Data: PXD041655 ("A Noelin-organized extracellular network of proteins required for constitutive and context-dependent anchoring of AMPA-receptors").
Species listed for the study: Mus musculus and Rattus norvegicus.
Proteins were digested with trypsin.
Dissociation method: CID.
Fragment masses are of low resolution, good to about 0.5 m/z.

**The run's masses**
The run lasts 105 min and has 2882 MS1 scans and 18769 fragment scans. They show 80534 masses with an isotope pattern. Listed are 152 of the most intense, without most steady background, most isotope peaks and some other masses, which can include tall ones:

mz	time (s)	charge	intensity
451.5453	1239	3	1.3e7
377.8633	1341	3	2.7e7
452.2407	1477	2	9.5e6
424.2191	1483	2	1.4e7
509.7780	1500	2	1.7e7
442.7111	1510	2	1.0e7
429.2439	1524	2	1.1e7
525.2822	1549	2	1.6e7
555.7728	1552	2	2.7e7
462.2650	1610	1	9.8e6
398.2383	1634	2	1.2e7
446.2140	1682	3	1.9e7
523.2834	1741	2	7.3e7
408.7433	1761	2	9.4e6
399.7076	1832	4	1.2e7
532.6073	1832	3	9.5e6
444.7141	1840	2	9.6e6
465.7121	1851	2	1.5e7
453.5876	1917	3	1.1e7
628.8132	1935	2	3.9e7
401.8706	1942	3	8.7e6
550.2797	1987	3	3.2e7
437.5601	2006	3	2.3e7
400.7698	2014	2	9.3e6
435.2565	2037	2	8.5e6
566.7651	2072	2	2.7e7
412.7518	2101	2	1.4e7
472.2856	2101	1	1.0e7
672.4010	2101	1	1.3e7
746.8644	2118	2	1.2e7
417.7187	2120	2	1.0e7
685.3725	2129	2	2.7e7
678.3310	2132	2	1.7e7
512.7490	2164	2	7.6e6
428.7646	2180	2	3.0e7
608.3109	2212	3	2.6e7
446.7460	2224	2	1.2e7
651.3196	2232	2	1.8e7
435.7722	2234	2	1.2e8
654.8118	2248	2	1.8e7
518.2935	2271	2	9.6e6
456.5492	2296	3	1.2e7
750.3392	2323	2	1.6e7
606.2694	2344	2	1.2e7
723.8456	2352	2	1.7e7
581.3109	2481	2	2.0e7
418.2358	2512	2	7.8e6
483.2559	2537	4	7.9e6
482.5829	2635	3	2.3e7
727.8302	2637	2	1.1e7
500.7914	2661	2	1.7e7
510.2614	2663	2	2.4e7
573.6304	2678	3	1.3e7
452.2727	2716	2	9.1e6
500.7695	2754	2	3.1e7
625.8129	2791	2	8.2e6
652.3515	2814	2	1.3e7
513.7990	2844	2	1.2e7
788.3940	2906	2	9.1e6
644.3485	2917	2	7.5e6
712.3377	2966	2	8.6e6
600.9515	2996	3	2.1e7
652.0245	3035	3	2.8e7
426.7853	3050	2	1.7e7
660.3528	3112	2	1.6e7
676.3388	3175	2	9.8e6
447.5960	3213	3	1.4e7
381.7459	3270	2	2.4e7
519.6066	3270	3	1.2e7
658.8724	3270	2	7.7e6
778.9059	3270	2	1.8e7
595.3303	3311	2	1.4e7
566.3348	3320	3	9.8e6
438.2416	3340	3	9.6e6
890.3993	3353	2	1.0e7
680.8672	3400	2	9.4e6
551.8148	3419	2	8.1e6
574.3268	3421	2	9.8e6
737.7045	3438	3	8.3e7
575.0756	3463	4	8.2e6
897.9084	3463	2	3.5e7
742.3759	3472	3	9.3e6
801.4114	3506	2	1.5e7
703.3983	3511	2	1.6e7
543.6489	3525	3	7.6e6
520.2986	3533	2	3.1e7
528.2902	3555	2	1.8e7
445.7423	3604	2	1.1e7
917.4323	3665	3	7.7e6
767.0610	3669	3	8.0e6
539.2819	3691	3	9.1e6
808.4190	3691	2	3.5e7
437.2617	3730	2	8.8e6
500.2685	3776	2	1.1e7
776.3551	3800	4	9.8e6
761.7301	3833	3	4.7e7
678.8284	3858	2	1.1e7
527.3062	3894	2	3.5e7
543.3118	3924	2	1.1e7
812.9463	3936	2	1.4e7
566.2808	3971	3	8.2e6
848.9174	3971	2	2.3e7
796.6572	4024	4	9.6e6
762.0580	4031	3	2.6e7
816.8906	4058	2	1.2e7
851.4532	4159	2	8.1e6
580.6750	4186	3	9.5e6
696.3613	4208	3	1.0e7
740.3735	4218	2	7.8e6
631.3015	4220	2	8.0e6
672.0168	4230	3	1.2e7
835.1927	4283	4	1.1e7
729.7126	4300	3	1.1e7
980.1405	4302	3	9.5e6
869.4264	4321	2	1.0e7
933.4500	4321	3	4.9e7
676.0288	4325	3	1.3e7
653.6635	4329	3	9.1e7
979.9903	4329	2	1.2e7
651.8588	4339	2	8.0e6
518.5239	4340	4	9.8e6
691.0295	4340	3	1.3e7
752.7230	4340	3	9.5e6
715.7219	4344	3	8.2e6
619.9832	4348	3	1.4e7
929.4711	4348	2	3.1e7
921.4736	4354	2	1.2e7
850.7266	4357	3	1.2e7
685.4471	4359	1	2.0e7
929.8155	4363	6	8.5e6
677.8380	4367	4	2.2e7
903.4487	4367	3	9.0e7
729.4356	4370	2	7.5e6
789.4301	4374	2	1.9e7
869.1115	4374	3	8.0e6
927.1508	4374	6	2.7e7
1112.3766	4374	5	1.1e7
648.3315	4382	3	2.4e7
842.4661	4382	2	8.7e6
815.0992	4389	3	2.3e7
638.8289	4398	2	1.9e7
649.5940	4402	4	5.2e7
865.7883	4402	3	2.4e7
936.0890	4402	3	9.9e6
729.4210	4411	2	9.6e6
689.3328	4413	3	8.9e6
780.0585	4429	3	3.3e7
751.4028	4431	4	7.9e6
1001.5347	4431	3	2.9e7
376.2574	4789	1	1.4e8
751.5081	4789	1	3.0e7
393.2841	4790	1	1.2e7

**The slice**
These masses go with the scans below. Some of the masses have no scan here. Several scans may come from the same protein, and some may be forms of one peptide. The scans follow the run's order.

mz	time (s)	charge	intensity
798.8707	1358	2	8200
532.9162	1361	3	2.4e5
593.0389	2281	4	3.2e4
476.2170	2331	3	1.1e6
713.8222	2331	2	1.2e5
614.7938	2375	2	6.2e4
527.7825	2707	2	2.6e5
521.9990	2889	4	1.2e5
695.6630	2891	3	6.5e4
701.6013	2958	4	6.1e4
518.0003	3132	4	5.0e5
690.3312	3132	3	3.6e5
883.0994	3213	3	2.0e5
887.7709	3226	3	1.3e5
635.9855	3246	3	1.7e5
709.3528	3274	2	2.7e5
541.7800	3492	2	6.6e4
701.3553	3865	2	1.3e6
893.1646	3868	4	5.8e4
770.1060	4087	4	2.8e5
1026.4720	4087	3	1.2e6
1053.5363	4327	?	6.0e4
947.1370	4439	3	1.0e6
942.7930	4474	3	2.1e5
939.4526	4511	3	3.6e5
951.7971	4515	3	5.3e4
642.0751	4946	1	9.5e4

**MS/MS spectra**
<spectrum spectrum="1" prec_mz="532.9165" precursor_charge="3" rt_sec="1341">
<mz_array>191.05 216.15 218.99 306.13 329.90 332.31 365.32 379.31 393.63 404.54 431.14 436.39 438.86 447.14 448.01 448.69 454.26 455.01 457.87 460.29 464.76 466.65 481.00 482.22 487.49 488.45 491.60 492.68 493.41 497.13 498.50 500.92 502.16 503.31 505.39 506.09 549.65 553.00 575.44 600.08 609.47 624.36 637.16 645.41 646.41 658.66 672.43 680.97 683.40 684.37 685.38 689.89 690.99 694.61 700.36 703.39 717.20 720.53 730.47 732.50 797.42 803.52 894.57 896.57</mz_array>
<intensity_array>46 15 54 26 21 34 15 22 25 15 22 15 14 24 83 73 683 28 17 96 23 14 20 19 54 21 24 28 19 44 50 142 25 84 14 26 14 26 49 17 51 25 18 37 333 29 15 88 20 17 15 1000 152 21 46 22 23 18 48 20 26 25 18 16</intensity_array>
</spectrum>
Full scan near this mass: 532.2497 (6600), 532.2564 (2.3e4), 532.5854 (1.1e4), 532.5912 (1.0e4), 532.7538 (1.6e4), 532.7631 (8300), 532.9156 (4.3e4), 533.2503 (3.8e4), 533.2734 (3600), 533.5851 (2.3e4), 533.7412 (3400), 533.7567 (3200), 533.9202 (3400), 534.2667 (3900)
Proposed peptides:
1) AFSPEHGPAQQN[Deamidated]GQK, probable, 95%
From: Protein shisa-9 (Shisa9, Q9CZN4)
Identified fragments: 689.89 is y13++, 646.41 is y12++, 460.29 is y13+++, 680.97 is y13-H2O++, 448.01 is b9++, 575.44 is y5, 332.31 is y3, 306.13 is b3, 464.76 is y9++, 703.39 is y6

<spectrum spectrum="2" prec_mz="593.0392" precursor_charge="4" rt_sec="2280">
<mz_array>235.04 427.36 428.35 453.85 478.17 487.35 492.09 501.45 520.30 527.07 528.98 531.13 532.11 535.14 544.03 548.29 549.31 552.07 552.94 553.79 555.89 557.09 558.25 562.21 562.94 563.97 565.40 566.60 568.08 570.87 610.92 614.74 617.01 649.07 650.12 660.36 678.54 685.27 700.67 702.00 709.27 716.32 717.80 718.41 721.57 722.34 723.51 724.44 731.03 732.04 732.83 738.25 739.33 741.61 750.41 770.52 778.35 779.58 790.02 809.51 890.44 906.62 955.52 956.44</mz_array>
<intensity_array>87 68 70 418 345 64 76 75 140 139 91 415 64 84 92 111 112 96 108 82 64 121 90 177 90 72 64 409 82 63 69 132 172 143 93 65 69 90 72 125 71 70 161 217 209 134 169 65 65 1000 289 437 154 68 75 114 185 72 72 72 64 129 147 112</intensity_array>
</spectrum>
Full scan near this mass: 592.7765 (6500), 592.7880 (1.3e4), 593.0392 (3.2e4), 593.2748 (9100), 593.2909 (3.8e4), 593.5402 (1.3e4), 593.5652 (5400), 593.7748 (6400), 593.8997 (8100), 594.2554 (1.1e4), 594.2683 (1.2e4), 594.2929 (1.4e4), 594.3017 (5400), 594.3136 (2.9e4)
Proposed peptides:
1) RYAEEEMYRPHPAFYRPR with an M+1 precursor, secure, 99%
From: Voltage-dependent calcium channel gamma-7 subunit (Cacng7, P62956)
Identified fragments: 732.04 is b11++, 738.25 is y5 or y17+++, 453.85 is y7++, 531.13 is y12+++, 778.35 is b6, 649.07 is y10++, 520.30 is b4, 614.74 is b9++, 906.62 is y7, 809.51 is y6, 428.35 is y3, 570.87 is y9++

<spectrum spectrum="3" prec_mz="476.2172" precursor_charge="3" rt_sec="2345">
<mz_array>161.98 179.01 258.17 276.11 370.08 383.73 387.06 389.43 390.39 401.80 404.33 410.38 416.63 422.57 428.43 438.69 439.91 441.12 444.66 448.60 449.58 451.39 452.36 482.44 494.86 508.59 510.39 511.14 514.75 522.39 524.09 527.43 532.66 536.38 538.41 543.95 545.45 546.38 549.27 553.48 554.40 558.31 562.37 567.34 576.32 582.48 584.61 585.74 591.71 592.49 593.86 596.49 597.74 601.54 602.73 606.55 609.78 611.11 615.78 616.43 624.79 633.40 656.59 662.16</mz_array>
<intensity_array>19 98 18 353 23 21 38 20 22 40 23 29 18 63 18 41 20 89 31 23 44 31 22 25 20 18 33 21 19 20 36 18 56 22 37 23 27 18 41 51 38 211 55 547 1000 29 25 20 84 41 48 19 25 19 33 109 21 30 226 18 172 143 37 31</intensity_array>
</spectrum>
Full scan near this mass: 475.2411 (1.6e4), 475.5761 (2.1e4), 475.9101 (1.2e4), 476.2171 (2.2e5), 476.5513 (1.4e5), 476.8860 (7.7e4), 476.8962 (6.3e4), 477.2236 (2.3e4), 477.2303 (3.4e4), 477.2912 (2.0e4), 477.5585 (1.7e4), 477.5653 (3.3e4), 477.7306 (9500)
Proposed peptides:
1) YPDHLHISTSPC[Carbamidomethyl], probable, 90%
From: Voltage-dependent calcium channel gamma-7 subunit (Cacng7, P62956)
Identified fragments: 576.32 is b10++, 567.34 is b10-H2O++, 276.11 is y2, 615.78 is b11-H2O++, 624.79 is b11++, 179.01 is y1

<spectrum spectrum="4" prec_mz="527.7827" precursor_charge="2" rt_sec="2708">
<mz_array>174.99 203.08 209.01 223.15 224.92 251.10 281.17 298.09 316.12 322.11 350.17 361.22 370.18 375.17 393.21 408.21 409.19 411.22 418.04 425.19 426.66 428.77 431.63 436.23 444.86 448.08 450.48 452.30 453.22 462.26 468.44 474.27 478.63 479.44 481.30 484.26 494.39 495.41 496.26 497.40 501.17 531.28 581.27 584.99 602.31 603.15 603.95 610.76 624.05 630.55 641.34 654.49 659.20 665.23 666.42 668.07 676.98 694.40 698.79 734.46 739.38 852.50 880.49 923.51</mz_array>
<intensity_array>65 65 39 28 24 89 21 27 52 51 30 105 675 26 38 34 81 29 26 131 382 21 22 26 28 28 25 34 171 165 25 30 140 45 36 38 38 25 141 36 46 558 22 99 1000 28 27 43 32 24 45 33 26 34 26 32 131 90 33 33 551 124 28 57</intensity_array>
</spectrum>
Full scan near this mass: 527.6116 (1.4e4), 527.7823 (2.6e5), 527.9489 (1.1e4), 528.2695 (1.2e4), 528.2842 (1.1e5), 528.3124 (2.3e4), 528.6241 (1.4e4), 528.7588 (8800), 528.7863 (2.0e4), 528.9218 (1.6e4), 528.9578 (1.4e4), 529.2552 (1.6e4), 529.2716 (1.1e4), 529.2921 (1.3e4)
Proposed peptides:
1) MALHAGLWR, secure, 99%
From: Voltage-dependent calcium channel gamma-7 subunit (Cacng7, P62956)
Identified fragments: 602.31 is y5, 370.18 is y6++, 531.28 is y4, 739.38 is y6, 426.66 is y7++, 453.22 is b4, 462.26 is y8++, 496.26 is a5, 425.19 is a4, 852.50 is y7, 361.22 is y2, 694.40 is b7, 203.08 is b2, 923.51 is y8, 316.12 is b3, 474.27 is y3, 603.15 is y5 iso1, 880.49 is b8, 298.09 is b3-H2O, 581.27 is b6

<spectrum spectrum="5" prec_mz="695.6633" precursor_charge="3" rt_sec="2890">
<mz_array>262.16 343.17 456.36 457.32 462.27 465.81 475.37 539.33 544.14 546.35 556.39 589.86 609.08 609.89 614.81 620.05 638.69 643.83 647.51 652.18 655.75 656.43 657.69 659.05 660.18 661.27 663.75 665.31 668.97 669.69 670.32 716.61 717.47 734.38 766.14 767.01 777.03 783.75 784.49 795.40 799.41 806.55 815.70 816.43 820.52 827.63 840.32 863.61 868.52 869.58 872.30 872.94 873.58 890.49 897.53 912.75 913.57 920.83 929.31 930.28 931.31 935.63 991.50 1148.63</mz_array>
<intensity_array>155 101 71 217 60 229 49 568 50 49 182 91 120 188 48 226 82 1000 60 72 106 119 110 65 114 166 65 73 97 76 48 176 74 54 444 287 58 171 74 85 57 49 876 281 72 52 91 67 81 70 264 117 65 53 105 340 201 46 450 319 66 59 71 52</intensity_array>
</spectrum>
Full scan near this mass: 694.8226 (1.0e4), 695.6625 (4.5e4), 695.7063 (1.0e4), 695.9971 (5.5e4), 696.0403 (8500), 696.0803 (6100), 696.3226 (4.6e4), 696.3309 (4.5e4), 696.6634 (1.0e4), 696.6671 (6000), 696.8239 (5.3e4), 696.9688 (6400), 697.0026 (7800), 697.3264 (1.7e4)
Proposed peptides:
1) DLNIVVHVQHYENM[Oxidation]DSR, secure, 99%
From: Protein shisa-9 (Shisa9, Q9CZN4)
Identified fragments: 815.70 is y13++, 929.31 is y15++, 766.14 is y12++, 912.75 is b15++, 872.30 is y14++ or b8-H2O, 465.81 is y7++, 620.05 is y5-H2O or y15+++, 716.61 is y11++, 262.16 is y2, 660.18 is b11++, 343.17 is b3, 638.69 is y10-H2O++, 456.36 is b4, 890.49 is b8

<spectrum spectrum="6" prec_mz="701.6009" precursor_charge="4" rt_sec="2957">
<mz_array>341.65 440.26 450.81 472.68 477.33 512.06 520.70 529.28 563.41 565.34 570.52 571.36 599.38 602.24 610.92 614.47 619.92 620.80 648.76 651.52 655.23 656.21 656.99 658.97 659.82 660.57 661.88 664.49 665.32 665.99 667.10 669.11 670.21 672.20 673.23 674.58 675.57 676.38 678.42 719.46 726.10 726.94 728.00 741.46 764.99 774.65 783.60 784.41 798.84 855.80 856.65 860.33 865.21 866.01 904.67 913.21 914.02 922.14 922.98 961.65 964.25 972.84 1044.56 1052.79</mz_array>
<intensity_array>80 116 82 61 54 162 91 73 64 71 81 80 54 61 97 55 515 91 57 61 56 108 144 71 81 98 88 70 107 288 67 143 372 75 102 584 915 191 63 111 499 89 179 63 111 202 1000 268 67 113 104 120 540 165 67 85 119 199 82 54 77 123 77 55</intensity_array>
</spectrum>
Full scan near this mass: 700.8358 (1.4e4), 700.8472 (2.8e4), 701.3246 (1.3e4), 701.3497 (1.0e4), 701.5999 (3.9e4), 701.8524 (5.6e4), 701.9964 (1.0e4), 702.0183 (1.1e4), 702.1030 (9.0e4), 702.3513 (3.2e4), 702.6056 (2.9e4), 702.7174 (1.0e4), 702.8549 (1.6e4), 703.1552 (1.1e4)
Proposed peptides:
1) RLNQSTC[Carbamidomethyl]TNYDTPLWLNTGKPPAR, secure, 99%
From: Protein shisa-9 (Shisa9, Q9CZN4)
Identified fragments: 783.60 is y14++, 675.57 is y12++, 865.21 is y15++, 619.92 is b10++, 726.10 is y13++ or y7, 922.14 is y16++, 728.00 is b12++, 512.06 is b4, 972.84 is y17++, 860.33 is b7, 440.26 is y4, 450.81 is y12+++, 477.33 is y9++, 599.38 is b5

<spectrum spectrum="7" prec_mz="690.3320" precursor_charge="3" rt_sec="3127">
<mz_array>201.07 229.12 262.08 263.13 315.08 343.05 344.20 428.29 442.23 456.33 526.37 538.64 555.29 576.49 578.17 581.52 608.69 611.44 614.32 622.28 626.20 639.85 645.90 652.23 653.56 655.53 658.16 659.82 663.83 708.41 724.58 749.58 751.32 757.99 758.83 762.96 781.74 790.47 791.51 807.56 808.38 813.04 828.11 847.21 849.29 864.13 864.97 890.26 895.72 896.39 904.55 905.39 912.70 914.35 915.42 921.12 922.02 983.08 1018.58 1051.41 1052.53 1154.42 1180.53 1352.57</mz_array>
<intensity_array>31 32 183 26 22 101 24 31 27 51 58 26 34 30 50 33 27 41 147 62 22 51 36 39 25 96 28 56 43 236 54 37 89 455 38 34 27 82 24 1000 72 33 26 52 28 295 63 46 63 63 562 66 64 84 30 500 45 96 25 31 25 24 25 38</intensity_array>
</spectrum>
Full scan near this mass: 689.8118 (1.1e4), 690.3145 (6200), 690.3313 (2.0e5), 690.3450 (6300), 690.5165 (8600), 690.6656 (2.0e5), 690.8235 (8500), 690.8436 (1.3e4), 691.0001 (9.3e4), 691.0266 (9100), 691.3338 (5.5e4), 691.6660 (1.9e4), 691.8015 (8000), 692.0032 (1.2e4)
Relative to scan 5, the neutral mass is about 15.99 Da lighter. Shared peaks include that scan's b3, b4, b11++ and y2. Shifted by that mass, divided by the ion's charge: scan 5's b15++ to 904.55, y11++ to 708.41, y12++ to 757.99, y13++ to 807.56, y15++ to 921.12.
Proposed peptides:
1) DLNIVVHVQHYENMDSR, secure, 99%
From: Protein shisa-9 (Shisa9, Q9CZN4)
Identified fragments: 807.56 is y13++, 904.55 is b15++, 921.12 is y15++, 757.99 is y12++, 864.13 is y14++, 708.41 is y11++, 262.08 is y2, 614.32 is y15+++, 343.05 is b3, 751.32 is y6, 914.35 is y7, 896.39 is y7-H2O, 622.28 is y5, 526.37 is y8++, 659.82 is b11++, 724.58 is b12++, 639.85 is y10++, 456.33 is b4, 555.29 is b5, 229.12 is b2, 1051.41 is y8, 201.07 is a2, 915.42 is y7 iso1, 1018.58 is b9, 1052.53 is y8 iso1, 315.08 is a3

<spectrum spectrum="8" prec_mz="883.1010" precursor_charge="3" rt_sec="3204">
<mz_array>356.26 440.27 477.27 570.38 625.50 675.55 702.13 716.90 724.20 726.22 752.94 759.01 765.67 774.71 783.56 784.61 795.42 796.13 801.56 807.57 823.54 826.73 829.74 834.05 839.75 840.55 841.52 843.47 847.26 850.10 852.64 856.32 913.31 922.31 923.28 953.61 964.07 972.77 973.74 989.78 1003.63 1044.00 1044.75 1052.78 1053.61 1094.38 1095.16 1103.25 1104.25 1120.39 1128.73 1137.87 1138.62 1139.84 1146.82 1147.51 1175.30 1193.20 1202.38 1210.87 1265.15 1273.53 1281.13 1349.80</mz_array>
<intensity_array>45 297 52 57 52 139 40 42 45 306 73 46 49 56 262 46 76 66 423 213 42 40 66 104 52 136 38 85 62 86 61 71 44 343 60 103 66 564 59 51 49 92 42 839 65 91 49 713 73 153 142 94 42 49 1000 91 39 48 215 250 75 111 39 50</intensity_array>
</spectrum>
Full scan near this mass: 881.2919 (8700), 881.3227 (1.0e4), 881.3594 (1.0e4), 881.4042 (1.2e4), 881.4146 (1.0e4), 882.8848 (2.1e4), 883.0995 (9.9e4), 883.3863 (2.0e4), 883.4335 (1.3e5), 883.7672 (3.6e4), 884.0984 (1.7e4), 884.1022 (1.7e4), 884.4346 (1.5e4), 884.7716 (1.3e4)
Against scan 6, the neutral mass is about 156.09 Da lighter. Shared peaks include scan 6's y4, y9++, y12++, y14++, y16++ and y17++. Moved by the same mass: scan 6's b4 to 356.26 (b3 here).
Proposed peptides:
1) LNQSTC[Carbamidomethyl]TNYDTPLWLNTGKPPAR, secure, 99%
From: Protein shisa-9 (Shisa9, Q9CZN4)
Identified fragments: 1146.82 is y20++, 1052.78 is y18++, 1103.25 is y19++, 972.77 is y17++, 922.31 is y16++, 726.22 is y13++ or y7, 440.27 is y4, 783.56 is y14++, 1210.87 is y21++, 807.57 is y21+++, 675.55 is y12++, 840.55 is y8, 953.61 is y9, 1137.87 is y20-H2O++, 1044.00 is y18-NH3++ or y18-H2O++, 1094.38 is y19-H2O++ or y19-NH3++, 570.38 is y10++, 477.27 is y9++, 625.50 is y6, 1349.80 is y12, 1139.84 is y10, 356.26 is b3, 823.54 is y8-NH3, 841.52 is y8 iso1

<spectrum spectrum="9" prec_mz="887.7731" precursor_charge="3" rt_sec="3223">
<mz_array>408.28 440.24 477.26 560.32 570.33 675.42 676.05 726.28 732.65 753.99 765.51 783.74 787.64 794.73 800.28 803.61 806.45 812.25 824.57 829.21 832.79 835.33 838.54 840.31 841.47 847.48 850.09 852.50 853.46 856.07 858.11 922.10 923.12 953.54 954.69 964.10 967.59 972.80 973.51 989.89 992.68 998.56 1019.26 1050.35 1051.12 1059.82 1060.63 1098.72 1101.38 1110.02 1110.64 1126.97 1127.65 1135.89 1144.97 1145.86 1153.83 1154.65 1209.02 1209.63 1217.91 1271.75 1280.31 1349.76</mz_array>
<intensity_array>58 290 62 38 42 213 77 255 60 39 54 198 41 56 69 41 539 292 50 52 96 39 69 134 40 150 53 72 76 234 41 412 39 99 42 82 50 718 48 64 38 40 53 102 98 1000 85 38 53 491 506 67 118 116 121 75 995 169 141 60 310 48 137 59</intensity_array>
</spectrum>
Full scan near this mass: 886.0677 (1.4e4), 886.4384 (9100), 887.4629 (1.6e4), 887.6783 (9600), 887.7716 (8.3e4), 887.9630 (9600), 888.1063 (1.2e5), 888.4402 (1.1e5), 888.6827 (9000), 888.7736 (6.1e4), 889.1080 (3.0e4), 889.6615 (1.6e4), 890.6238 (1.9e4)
Relative to scan 8, the neutral mass is about 14.02 Da heavier. Shared peaks include scan 8's y9, y9++, y10++, y12, y12++, y14++, y16++ and y17++. Shifted by that mass, divided by the ion's charge: that scan's y18++ to 1059.82, y19++ to 1110.02, y20++ to 1153.83, y21++ to 1217.91, y21+++ to 812.25.
Proposed peptides:
1) LNQSTC[Propionamide]TNYDTPLWLNTGKPPAR, probable, 90%
From: Protein shisa-9 (Shisa9, Q9CZN4)
Identified fragments: 1059.82 is y18++, 1153.83 is y20++, 972.80 is y17++, 1110.02 is y19++, 922.10 is y16++, 1217.91 is y21++, 812.25 is y21+++, 440.24 is y4, 726.28 is y7, 856.07 is y15-H2O++, 675.42 is y12++, 783.74 is y14++, 840.31 is y8, 1144.97 is y20-NH3++ or y20-H2O++, 953.54 is y9, 477.26 is y9++, 1349.76 is y12, 954.69 is y9 iso1, 570.33 is y10++, 841.47 is y8 iso1

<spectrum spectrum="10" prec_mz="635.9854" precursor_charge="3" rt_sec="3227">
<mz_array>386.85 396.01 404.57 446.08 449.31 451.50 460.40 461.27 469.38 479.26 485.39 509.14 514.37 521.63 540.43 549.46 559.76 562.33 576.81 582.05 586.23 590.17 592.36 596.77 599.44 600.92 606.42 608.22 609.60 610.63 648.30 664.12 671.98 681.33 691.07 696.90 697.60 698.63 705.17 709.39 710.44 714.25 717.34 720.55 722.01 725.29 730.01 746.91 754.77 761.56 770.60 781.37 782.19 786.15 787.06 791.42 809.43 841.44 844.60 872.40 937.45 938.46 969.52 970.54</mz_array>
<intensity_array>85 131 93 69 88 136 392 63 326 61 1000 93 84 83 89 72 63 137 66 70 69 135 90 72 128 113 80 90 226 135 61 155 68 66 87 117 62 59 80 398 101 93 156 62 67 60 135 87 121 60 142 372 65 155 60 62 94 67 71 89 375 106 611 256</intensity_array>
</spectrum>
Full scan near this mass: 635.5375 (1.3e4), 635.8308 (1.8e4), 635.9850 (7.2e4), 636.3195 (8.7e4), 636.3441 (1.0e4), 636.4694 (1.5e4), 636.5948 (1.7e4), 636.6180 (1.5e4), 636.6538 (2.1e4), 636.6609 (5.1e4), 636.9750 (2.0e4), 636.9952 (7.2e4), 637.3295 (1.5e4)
Proposed peptides:
1) TQHFPPTQPYFITNSK, secure, 99%
From: Protein shisa-9 (Shisa9, Q9CZN4)
Identified fragments: 485.39 is y8++, 969.52 is y8, 709.39 is y6, 460.40 is b8-H2O++, 937.45 is b8, 469.38 is b8++, 970.54 is y8 iso1, 770.60 is y13++, 562.33 is y5, 599.44 is b10++, 696.90 is y12++, 938.46 is b8 iso1, 710.44 is y6 iso1, 809.43 is b7, 872.40 is y7, 449.31 is y4, 514.37 is b4, 549.46 is y9++, 791.42 is b7-H2O, 648.30 is y11++

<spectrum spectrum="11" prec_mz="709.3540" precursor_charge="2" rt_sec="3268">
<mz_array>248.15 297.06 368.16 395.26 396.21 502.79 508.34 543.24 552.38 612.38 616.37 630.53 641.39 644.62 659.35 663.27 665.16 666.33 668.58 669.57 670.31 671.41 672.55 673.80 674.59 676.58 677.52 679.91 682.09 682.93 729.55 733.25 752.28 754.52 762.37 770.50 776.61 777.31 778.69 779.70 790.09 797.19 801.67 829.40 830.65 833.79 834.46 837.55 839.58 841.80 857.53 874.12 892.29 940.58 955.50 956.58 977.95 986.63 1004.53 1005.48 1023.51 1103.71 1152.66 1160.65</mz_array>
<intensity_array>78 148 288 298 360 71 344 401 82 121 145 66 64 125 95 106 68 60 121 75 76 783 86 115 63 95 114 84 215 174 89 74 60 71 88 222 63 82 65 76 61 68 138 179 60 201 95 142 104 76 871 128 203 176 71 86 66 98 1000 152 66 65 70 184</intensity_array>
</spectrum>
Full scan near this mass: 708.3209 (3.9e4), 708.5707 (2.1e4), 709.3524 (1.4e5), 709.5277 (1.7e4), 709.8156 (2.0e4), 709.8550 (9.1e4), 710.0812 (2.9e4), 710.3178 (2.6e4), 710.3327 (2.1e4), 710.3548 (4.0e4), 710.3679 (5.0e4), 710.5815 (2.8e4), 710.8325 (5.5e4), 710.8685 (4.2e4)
Proposed peptides:
1) EGAGVM[Oxidation]SVYLFTK, secure, 99%
From: Voltage-dependent calcium channel gamma-7 subunit (Cacng7, P62956)
Identified fragments: 1004.53 is y8, 857.53 is y7, 671.41 is y5, 543.24 is b6-H2O, 396.21 is b5-H2O, 508.34 is y4, 395.26 is y3, 770.50 is y6, 1160.65 is y10, 297.06 is b4-H2O, 616.37 is y11++, 672.55 is y5 iso1, 552.38 is y9++, 248.15 is y2, 502.79 is y8++, 1152.66 is b11-H2O, 1023.51 is b10, 1103.71 is y9

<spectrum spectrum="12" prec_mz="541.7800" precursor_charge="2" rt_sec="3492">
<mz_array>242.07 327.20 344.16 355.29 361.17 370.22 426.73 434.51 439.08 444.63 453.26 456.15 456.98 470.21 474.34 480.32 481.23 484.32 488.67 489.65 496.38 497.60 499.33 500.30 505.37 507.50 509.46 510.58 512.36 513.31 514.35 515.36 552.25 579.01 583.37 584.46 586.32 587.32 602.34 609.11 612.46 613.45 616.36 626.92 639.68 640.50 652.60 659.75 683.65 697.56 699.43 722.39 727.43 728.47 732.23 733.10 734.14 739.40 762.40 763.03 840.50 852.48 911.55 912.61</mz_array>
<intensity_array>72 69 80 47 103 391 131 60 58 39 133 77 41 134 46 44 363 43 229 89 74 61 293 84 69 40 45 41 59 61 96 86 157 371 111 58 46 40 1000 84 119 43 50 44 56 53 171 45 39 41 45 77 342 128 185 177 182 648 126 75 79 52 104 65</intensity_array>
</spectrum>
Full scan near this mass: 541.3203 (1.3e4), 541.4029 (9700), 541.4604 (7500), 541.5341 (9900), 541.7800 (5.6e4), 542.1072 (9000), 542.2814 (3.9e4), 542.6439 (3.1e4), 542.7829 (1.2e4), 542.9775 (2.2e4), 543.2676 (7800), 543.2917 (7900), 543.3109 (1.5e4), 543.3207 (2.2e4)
Compared with scan 4, this peptide measures about 27.99 Da heavier. Recurring here: scan 4's y2, y3, y5, y6, y6++, y7 and y7++. Shifted by that mass: scan 4's b3 to 344.16, b4 to 481.23.
Proposed peptides:
1) [Formyl]-MALHAGLWR, probable, 85%
2) another sequence or form, outside chance, 15%
From: Voltage-dependent calcium channel gamma-7 subunit (Cacng7, P62956)
Identified fragments: 602.34 is y5, 739.40 is y6, 370.22 is y6++, 481.23 is b4, 552.25 is b5, 453.26 is a4, 426.73 is y7++, 361.17 is y2, 514.35 is y4-NH3, 344.16 is b3, 513.31 is y4-H2O, 852.48 is y7, 474.34 is y3

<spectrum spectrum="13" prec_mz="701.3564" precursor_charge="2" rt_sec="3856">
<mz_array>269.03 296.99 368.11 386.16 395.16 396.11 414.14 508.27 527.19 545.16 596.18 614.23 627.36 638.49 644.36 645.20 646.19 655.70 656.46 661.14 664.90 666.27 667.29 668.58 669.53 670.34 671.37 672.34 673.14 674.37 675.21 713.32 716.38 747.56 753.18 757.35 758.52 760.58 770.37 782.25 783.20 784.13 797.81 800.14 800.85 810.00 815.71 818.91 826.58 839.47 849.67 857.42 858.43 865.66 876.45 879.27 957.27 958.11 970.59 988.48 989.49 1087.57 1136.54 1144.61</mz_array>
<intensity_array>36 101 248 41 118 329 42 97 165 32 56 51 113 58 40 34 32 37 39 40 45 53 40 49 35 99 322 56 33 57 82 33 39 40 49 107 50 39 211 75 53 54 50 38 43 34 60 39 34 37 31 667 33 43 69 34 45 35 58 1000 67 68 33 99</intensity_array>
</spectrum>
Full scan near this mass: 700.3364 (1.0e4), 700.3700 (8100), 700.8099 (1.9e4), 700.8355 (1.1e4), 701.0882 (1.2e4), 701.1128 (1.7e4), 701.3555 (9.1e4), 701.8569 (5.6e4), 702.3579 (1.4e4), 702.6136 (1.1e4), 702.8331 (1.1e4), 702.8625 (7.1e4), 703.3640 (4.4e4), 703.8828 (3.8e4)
Compared with scan 11, this peptide measures about 16.00 Da lighter. The peaks in common include scan 11's y3, y4, y5, y6 and y7. Shifted by that mass: scan 11's y8 to 988.48, y9 to 1087.57, y10 to 1144.61.
Proposed peptides:
1) EGAGVMSVYLFTK, secure, 99%
From: Voltage-dependent calcium channel gamma-7 subunit (Cacng7, P62956)
Identified fragments: 988.48 is y8, 857.42 is y7, 396.11 is b5-H2O, 671.37 is y5, 770.37 is y6, 527.19 is b6-H2O, 395.16 is y3, 296.99 is b4-H2O, 1144.61 is y10, 508.27 is y4, 876.45 is b9-H2O, 1087.57 is y9, 672.34 is y5 iso1, 614.23 is b7-H2O, 414.14 is b5, 386.16 is a5, 839.47 is y7-H2O, 858.43 is y7 iso1, 1136.54 is b11-H2O, 713.32 is b8-H2O, 545.16 is b6

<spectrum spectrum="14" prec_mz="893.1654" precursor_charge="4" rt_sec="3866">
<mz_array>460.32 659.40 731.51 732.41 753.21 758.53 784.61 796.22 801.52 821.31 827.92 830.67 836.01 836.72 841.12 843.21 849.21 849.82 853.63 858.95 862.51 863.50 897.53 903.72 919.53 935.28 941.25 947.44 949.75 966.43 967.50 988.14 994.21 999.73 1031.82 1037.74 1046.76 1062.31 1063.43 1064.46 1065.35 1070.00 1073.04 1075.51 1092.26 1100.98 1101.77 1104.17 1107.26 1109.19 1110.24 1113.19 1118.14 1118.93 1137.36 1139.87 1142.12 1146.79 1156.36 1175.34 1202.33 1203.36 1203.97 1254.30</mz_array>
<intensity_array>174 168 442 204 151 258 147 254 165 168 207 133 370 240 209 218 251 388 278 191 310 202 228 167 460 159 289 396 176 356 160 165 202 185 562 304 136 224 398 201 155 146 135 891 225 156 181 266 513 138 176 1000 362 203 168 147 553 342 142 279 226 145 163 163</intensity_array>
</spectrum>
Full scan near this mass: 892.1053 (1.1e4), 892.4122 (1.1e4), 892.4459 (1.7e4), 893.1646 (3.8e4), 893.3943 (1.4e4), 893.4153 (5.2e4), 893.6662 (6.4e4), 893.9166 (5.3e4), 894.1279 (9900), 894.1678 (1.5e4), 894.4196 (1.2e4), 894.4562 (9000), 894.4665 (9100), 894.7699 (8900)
Proposed peptides:
1) KEC[Carbamidomethyl]ENC[Carbamidomethyl]DC[Propionamide]LQGFQLTHSLGGGTGSGMGTLLISK, uncertain, 60%
2) another sequence or form, uncertain, 40%
From: Tubulin beta-3 chain (Tubb3, Q9ERD7), if the peptide is right
Identified fragments: 1113.19 is b31+++, 1075.51 is b30+++, 919.53 is y9, 731.51 is y7, 1063.43 is y11, 947.44 is b26+++, 1118.14 is b18++, 966.43 is b27+++, 1146.79 is b19++, 862.51 is y8, 1037.74 is b29+++, 1175.34 is b20++, 1092.26 is b8-H2O, 732.41 is y7 iso1, 863.50 is y8 iso1, 1064.46 is y11 iso1, 1110.24 is y23++ or b8, 460.32 is y4, 821.31 is b6, 1254.30 is b22++

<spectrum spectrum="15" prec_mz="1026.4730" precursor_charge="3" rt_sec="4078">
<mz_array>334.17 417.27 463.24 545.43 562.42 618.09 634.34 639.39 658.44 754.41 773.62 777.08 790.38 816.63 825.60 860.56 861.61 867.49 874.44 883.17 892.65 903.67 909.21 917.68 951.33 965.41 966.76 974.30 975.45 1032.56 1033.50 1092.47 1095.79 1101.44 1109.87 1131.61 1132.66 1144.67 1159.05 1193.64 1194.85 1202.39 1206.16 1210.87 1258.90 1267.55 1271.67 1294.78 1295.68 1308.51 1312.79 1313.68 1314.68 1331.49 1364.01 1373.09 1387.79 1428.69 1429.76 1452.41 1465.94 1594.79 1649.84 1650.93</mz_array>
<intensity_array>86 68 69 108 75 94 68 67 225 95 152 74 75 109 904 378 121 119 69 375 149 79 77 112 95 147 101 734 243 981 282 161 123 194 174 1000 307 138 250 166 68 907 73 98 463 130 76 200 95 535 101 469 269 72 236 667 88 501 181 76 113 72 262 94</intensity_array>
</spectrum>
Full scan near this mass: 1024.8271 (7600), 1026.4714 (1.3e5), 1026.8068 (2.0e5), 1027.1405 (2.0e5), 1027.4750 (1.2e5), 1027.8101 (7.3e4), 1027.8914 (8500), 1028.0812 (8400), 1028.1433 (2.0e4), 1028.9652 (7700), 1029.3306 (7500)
Proposed peptides:
1) FWEVISDEHGIDPSGNYVGDSDLQLER, secure, 99%
From: Tubulin beta-3 chain (Tubb3, Q9ERD7)
Identified fragments: 1131.61 is y10, 1032.56 is y9, 1202.39 is y22++, 825.60 is y15++, 974.30 is b17++, 1373.09 is y25++, 1308.51 is y24++, 1428.69 is b12, 1313.68 is b11, 1258.90 is y23++, 860.56 is y7, 883.17 is y16++, 1132.66 is y10 iso1, 1033.50 is y9 iso1, 1314.68 is b11 iso1, 1649.84 is y15, 658.44 is y5, 1294.78 is y11, 1429.76 is b12 iso1, 1109.87 is b20++, 773.62 is y6, 892.65 is b16++, 1267.55 is b23++, 861.61 is y7 iso1, 1465.94 is y26++, 816.63 is y15-H2O++, 545.43 is y4, 1210.87 is b22++, 754.41 is b13-H2O++, 1650.93 is y15 iso1, 1387.79 is b25++, 334.17 is b2, 1452.41 is b26++, 562.42 is b4, 777.08 is y14++, 1594.79 is b14-H2O, 1331.49 is b24++, 463.24 is b3, 417.27 is y3

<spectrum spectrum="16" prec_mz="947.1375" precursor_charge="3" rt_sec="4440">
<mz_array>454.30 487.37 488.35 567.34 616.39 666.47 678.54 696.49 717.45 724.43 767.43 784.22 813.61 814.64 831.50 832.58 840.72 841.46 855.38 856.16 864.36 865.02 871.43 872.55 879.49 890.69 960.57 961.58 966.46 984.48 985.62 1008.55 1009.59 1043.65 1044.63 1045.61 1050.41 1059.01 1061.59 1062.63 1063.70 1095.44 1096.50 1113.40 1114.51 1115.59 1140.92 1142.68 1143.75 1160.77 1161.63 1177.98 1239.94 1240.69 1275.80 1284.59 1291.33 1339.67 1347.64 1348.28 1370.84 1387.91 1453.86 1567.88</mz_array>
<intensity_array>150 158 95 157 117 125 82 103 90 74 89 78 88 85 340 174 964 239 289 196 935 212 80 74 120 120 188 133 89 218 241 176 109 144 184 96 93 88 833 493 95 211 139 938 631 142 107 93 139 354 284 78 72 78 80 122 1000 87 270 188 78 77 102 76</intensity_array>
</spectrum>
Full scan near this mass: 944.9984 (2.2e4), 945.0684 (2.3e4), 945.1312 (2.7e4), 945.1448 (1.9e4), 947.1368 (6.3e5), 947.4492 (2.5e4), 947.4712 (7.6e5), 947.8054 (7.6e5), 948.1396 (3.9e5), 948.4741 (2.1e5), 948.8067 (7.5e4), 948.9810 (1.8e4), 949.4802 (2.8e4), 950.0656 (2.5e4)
Proposed peptides:
1) C[Propionamide]VASEYFLEPEINLVTENTENILK, favoured, 65%
2) another sequence or form, outside chance, 35%
From: Voltage-dependent calcium channel gamma-7 subunit (Cacng7, P62956), if the peptide is right
Identified fragments: 840.72 is b14++, 1113.40 is b9, 864.36 is y15++, 1061.59 is y9, 1114.51 is b9 iso1, 1062.63 is y9 iso1, 1160.77 is y10, 831.50 is y7, 1161.63 is y10 iso1, 984.48 is b8, 1095.44 is b9-H2O, 960.57 is y8, 832.58 is y7 iso1, 487.37 is y4, 1043.65 is y9-H2O, 1096.50 is b9-H2O iso1, 961.58 is y8 iso1, 616.39 is y5, 1142.68 is y10-H2O, 717.45 is y6, 966.46 is b8-H2O, 1059.01 is y18++, 1339.67 is b11, 871.43 is b7, 784.22 is b13++, 1370.84 is y12-NH3, 1387.91 is y12, 724.43 is b6

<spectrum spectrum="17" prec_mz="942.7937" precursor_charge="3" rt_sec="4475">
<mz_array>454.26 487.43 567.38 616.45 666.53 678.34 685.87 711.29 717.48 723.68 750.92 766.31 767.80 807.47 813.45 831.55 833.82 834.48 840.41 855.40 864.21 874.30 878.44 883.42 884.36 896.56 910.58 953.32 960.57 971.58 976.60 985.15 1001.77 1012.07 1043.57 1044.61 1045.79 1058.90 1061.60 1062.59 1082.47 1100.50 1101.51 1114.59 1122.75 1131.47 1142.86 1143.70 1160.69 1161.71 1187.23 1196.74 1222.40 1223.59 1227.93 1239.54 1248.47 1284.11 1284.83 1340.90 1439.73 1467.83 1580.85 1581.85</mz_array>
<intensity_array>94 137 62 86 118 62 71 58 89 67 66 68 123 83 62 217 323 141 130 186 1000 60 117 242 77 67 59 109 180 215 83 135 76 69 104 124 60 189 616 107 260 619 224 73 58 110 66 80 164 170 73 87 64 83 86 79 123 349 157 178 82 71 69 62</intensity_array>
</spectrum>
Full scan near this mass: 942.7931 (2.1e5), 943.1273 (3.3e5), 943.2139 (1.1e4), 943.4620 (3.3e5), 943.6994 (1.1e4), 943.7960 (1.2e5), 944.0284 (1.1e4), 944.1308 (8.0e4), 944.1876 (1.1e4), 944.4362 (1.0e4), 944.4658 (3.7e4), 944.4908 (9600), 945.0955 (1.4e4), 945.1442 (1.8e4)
Proposed peptides: no confident match

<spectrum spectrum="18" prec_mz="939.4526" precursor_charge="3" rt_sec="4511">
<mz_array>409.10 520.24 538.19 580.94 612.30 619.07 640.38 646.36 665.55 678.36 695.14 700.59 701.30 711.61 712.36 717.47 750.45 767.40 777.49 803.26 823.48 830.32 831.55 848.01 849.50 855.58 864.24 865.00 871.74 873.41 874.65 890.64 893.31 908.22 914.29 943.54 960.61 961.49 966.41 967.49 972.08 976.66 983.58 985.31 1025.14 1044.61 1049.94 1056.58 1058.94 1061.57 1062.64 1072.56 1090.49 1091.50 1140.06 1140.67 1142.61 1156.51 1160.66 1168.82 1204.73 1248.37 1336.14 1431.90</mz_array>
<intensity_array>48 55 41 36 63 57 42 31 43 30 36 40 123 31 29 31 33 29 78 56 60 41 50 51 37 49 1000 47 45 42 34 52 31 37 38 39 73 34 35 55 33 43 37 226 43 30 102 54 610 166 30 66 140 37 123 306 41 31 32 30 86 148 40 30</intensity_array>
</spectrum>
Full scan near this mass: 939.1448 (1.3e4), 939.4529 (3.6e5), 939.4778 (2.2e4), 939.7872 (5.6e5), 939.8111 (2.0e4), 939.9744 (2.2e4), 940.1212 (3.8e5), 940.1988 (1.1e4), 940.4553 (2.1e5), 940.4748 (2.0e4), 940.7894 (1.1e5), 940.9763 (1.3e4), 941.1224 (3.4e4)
Proposed peptides:
1) C[Trioxidation]VASEYFLEPEINLVTENTENILK, probable, 85%
2) another sequence or form, outside chance, 15%
From: Voltage-dependent calcium channel gamma-7 subunit (Cacng7, P62956)
Identified fragments: 864.24 is y15++, 1058.94 is y18++, 985.31 is y17++, 1061.57 is y9, 1248.37 is y21++, 1090.49 is b9, 701.30 is b6, 1140.06 is y19++, 1204.73 is y20++, 960.61 is y8, 1072.56 is b9-H2O, 520.24 is b5-H2O, 831.55 is y7, 409.10 is b4, 830.32 is b7-H2O, 1142.61 is y10-H2O, 538.19 is b5, 1091.50 is b9 iso1, 1160.66 is y10, 717.47 is y6, 1062.64 is y9 iso1, 1044.61 is y9-NH3

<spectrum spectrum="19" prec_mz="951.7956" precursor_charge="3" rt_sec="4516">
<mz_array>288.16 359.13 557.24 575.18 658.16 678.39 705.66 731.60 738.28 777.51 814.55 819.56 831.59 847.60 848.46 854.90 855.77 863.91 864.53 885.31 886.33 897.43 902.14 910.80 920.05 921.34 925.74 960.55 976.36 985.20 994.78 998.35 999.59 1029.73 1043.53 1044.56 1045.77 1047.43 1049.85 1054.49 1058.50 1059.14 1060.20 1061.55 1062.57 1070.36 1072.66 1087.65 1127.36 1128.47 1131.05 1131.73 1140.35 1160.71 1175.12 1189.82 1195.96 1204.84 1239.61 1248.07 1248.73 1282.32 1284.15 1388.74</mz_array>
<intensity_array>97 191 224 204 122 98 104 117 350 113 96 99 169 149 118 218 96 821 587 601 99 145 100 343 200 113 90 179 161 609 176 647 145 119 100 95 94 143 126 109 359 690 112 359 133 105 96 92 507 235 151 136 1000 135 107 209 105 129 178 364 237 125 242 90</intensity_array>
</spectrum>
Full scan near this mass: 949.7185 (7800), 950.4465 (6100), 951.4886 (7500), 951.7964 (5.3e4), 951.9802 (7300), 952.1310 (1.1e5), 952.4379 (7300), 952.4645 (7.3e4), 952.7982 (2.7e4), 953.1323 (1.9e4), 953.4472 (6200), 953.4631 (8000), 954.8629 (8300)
Compared with scan 18, the neutral mass is about 37.03 Da heavier. The peaks in common include that scan's y9, y10, y15++, y17++, y18++, y19++, y20++ and y21++. Moved by the same mass: scan 18's b5 to 575.18, b6 to 738.28, b9 to 1127.36.
Proposed peptides:
1) [Formyl]-C[Carbamidomethyl]VASEYFLEPEINLVTENTENILK, probable, 85%
2) another sequence or form, outside chance, 15%
From: Voltage-dependent calcium channel gamma-7 subunit (Cacng7, P62956)
Identified fragments: 1140.35 is y19++, 863.91 is y15++, 998.35 is b8, 985.20 is y17++, 885.31 is b7, 1127.36 is b9, 1248.07 is y21++, 1061.55 is y9, 1058.50 is y18++, 738.28 is b6, 1284.15 is y22++, 1128.47 is b9 iso1, 557.24 is b5-H2O, 575.18 is b5, 359.13 is b3, 960.55 is y8, 847.60 is b14++, 1160.71 is y10, 1062.57 is y9 iso1, 1204.84 is y20++, 1175.12 is b20-H2O++, 1043.53 is y9-H2O, 886.33 is b7 iso1, 288.16 is b2

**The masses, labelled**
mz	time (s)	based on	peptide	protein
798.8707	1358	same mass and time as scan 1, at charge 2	AFSPEHGPAQQN[Deamidated]GQK	Shisa9
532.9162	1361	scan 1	AFSPEHGPAQQN[Deamidated]GQK	Shisa9
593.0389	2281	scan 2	RYAEEEMYRPHPAFYRPR with an M+1 precursor	Cacng7
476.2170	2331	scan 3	YPDHLHISTSPC[Carbamidomethyl]	Cacng7
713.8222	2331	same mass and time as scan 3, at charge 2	YPDHLHISTSPC[Carbamidomethyl]	Cacng7
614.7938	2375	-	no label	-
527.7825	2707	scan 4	MALHAGLWR	Cacng7
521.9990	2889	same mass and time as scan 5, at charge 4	DLNIVVHVQHYENM[Oxidation]DSR	Shisa9
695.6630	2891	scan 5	DLNIVVHVQHYENM[Oxidation]DSR	Shisa9
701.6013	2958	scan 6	RLNQSTC[Carbamidomethyl]TNYDTPLWLNTGKPPAR	Shisa9
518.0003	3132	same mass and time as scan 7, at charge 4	DLNIVVHVQHYENMDSR	Shisa9
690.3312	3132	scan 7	DLNIVVHVQHYENMDSR	Shisa9
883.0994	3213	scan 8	LNQSTC[Carbamidomethyl]TNYDTPLWLNTGKPPAR	Shisa9
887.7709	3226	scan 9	LNQSTC[Propionamide]TNYDTPLWLNTGKPPAR	Shisa9
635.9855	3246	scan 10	TQHFPPTQPYFITNSK	Shisa9
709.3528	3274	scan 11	EGAGVM[Oxidation]SVYLFTK	Cacng7
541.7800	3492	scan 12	[Formyl]-MALHAGLWR	Cacng7
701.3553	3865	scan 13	EGAGVMSVYLFTK	Cacng7
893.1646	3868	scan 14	KEC[Carbamidomethyl]ENC[Carbamidomethyl]DC[Propionamide]LQGFQLTHSLGGGTGSGMGTLLISK (uncertain)	Tubb3, if the peptide is right
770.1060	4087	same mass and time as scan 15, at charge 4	FWEVISDEHGIDPSGNYVGDSDLQLER	Tubb3
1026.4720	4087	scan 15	FWEVISDEHGIDPSGNYVGDSDLQLER	Tubb3
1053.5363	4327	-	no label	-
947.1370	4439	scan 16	C[Propionamide]VASEYFLEPEINLVTENTENILK (uncertain)	Cacng7, if the peptide is right
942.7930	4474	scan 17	no label	-
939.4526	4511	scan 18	C[Trioxidation]VASEYFLEPEINLVTENTENILK	Cacng7
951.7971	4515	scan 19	[Formyl]-C[Carbamidomethyl]VASEYFLEPEINLVTENTENILK	Cacng7
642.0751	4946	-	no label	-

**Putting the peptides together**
- Scans 1, 5, 6, 7, 8, 9 and 10: 5 peptides of Protein shisa-9 (Shisa9, Q9CZN4). These scans cover residues 114-137, 208-224, 335-349 and 404-419 of its 424 residues.
- Scans 2, 3, 4, 11, 12, 13, 18 and 19: 5 peptides of Voltage-dependent calcium channel gamma-7 subunit (Cacng7, P62956). These scans cover residues 52-60, 72-95, 190-220 and 264-275 of its 275 residues. Scan 16 may belong here too.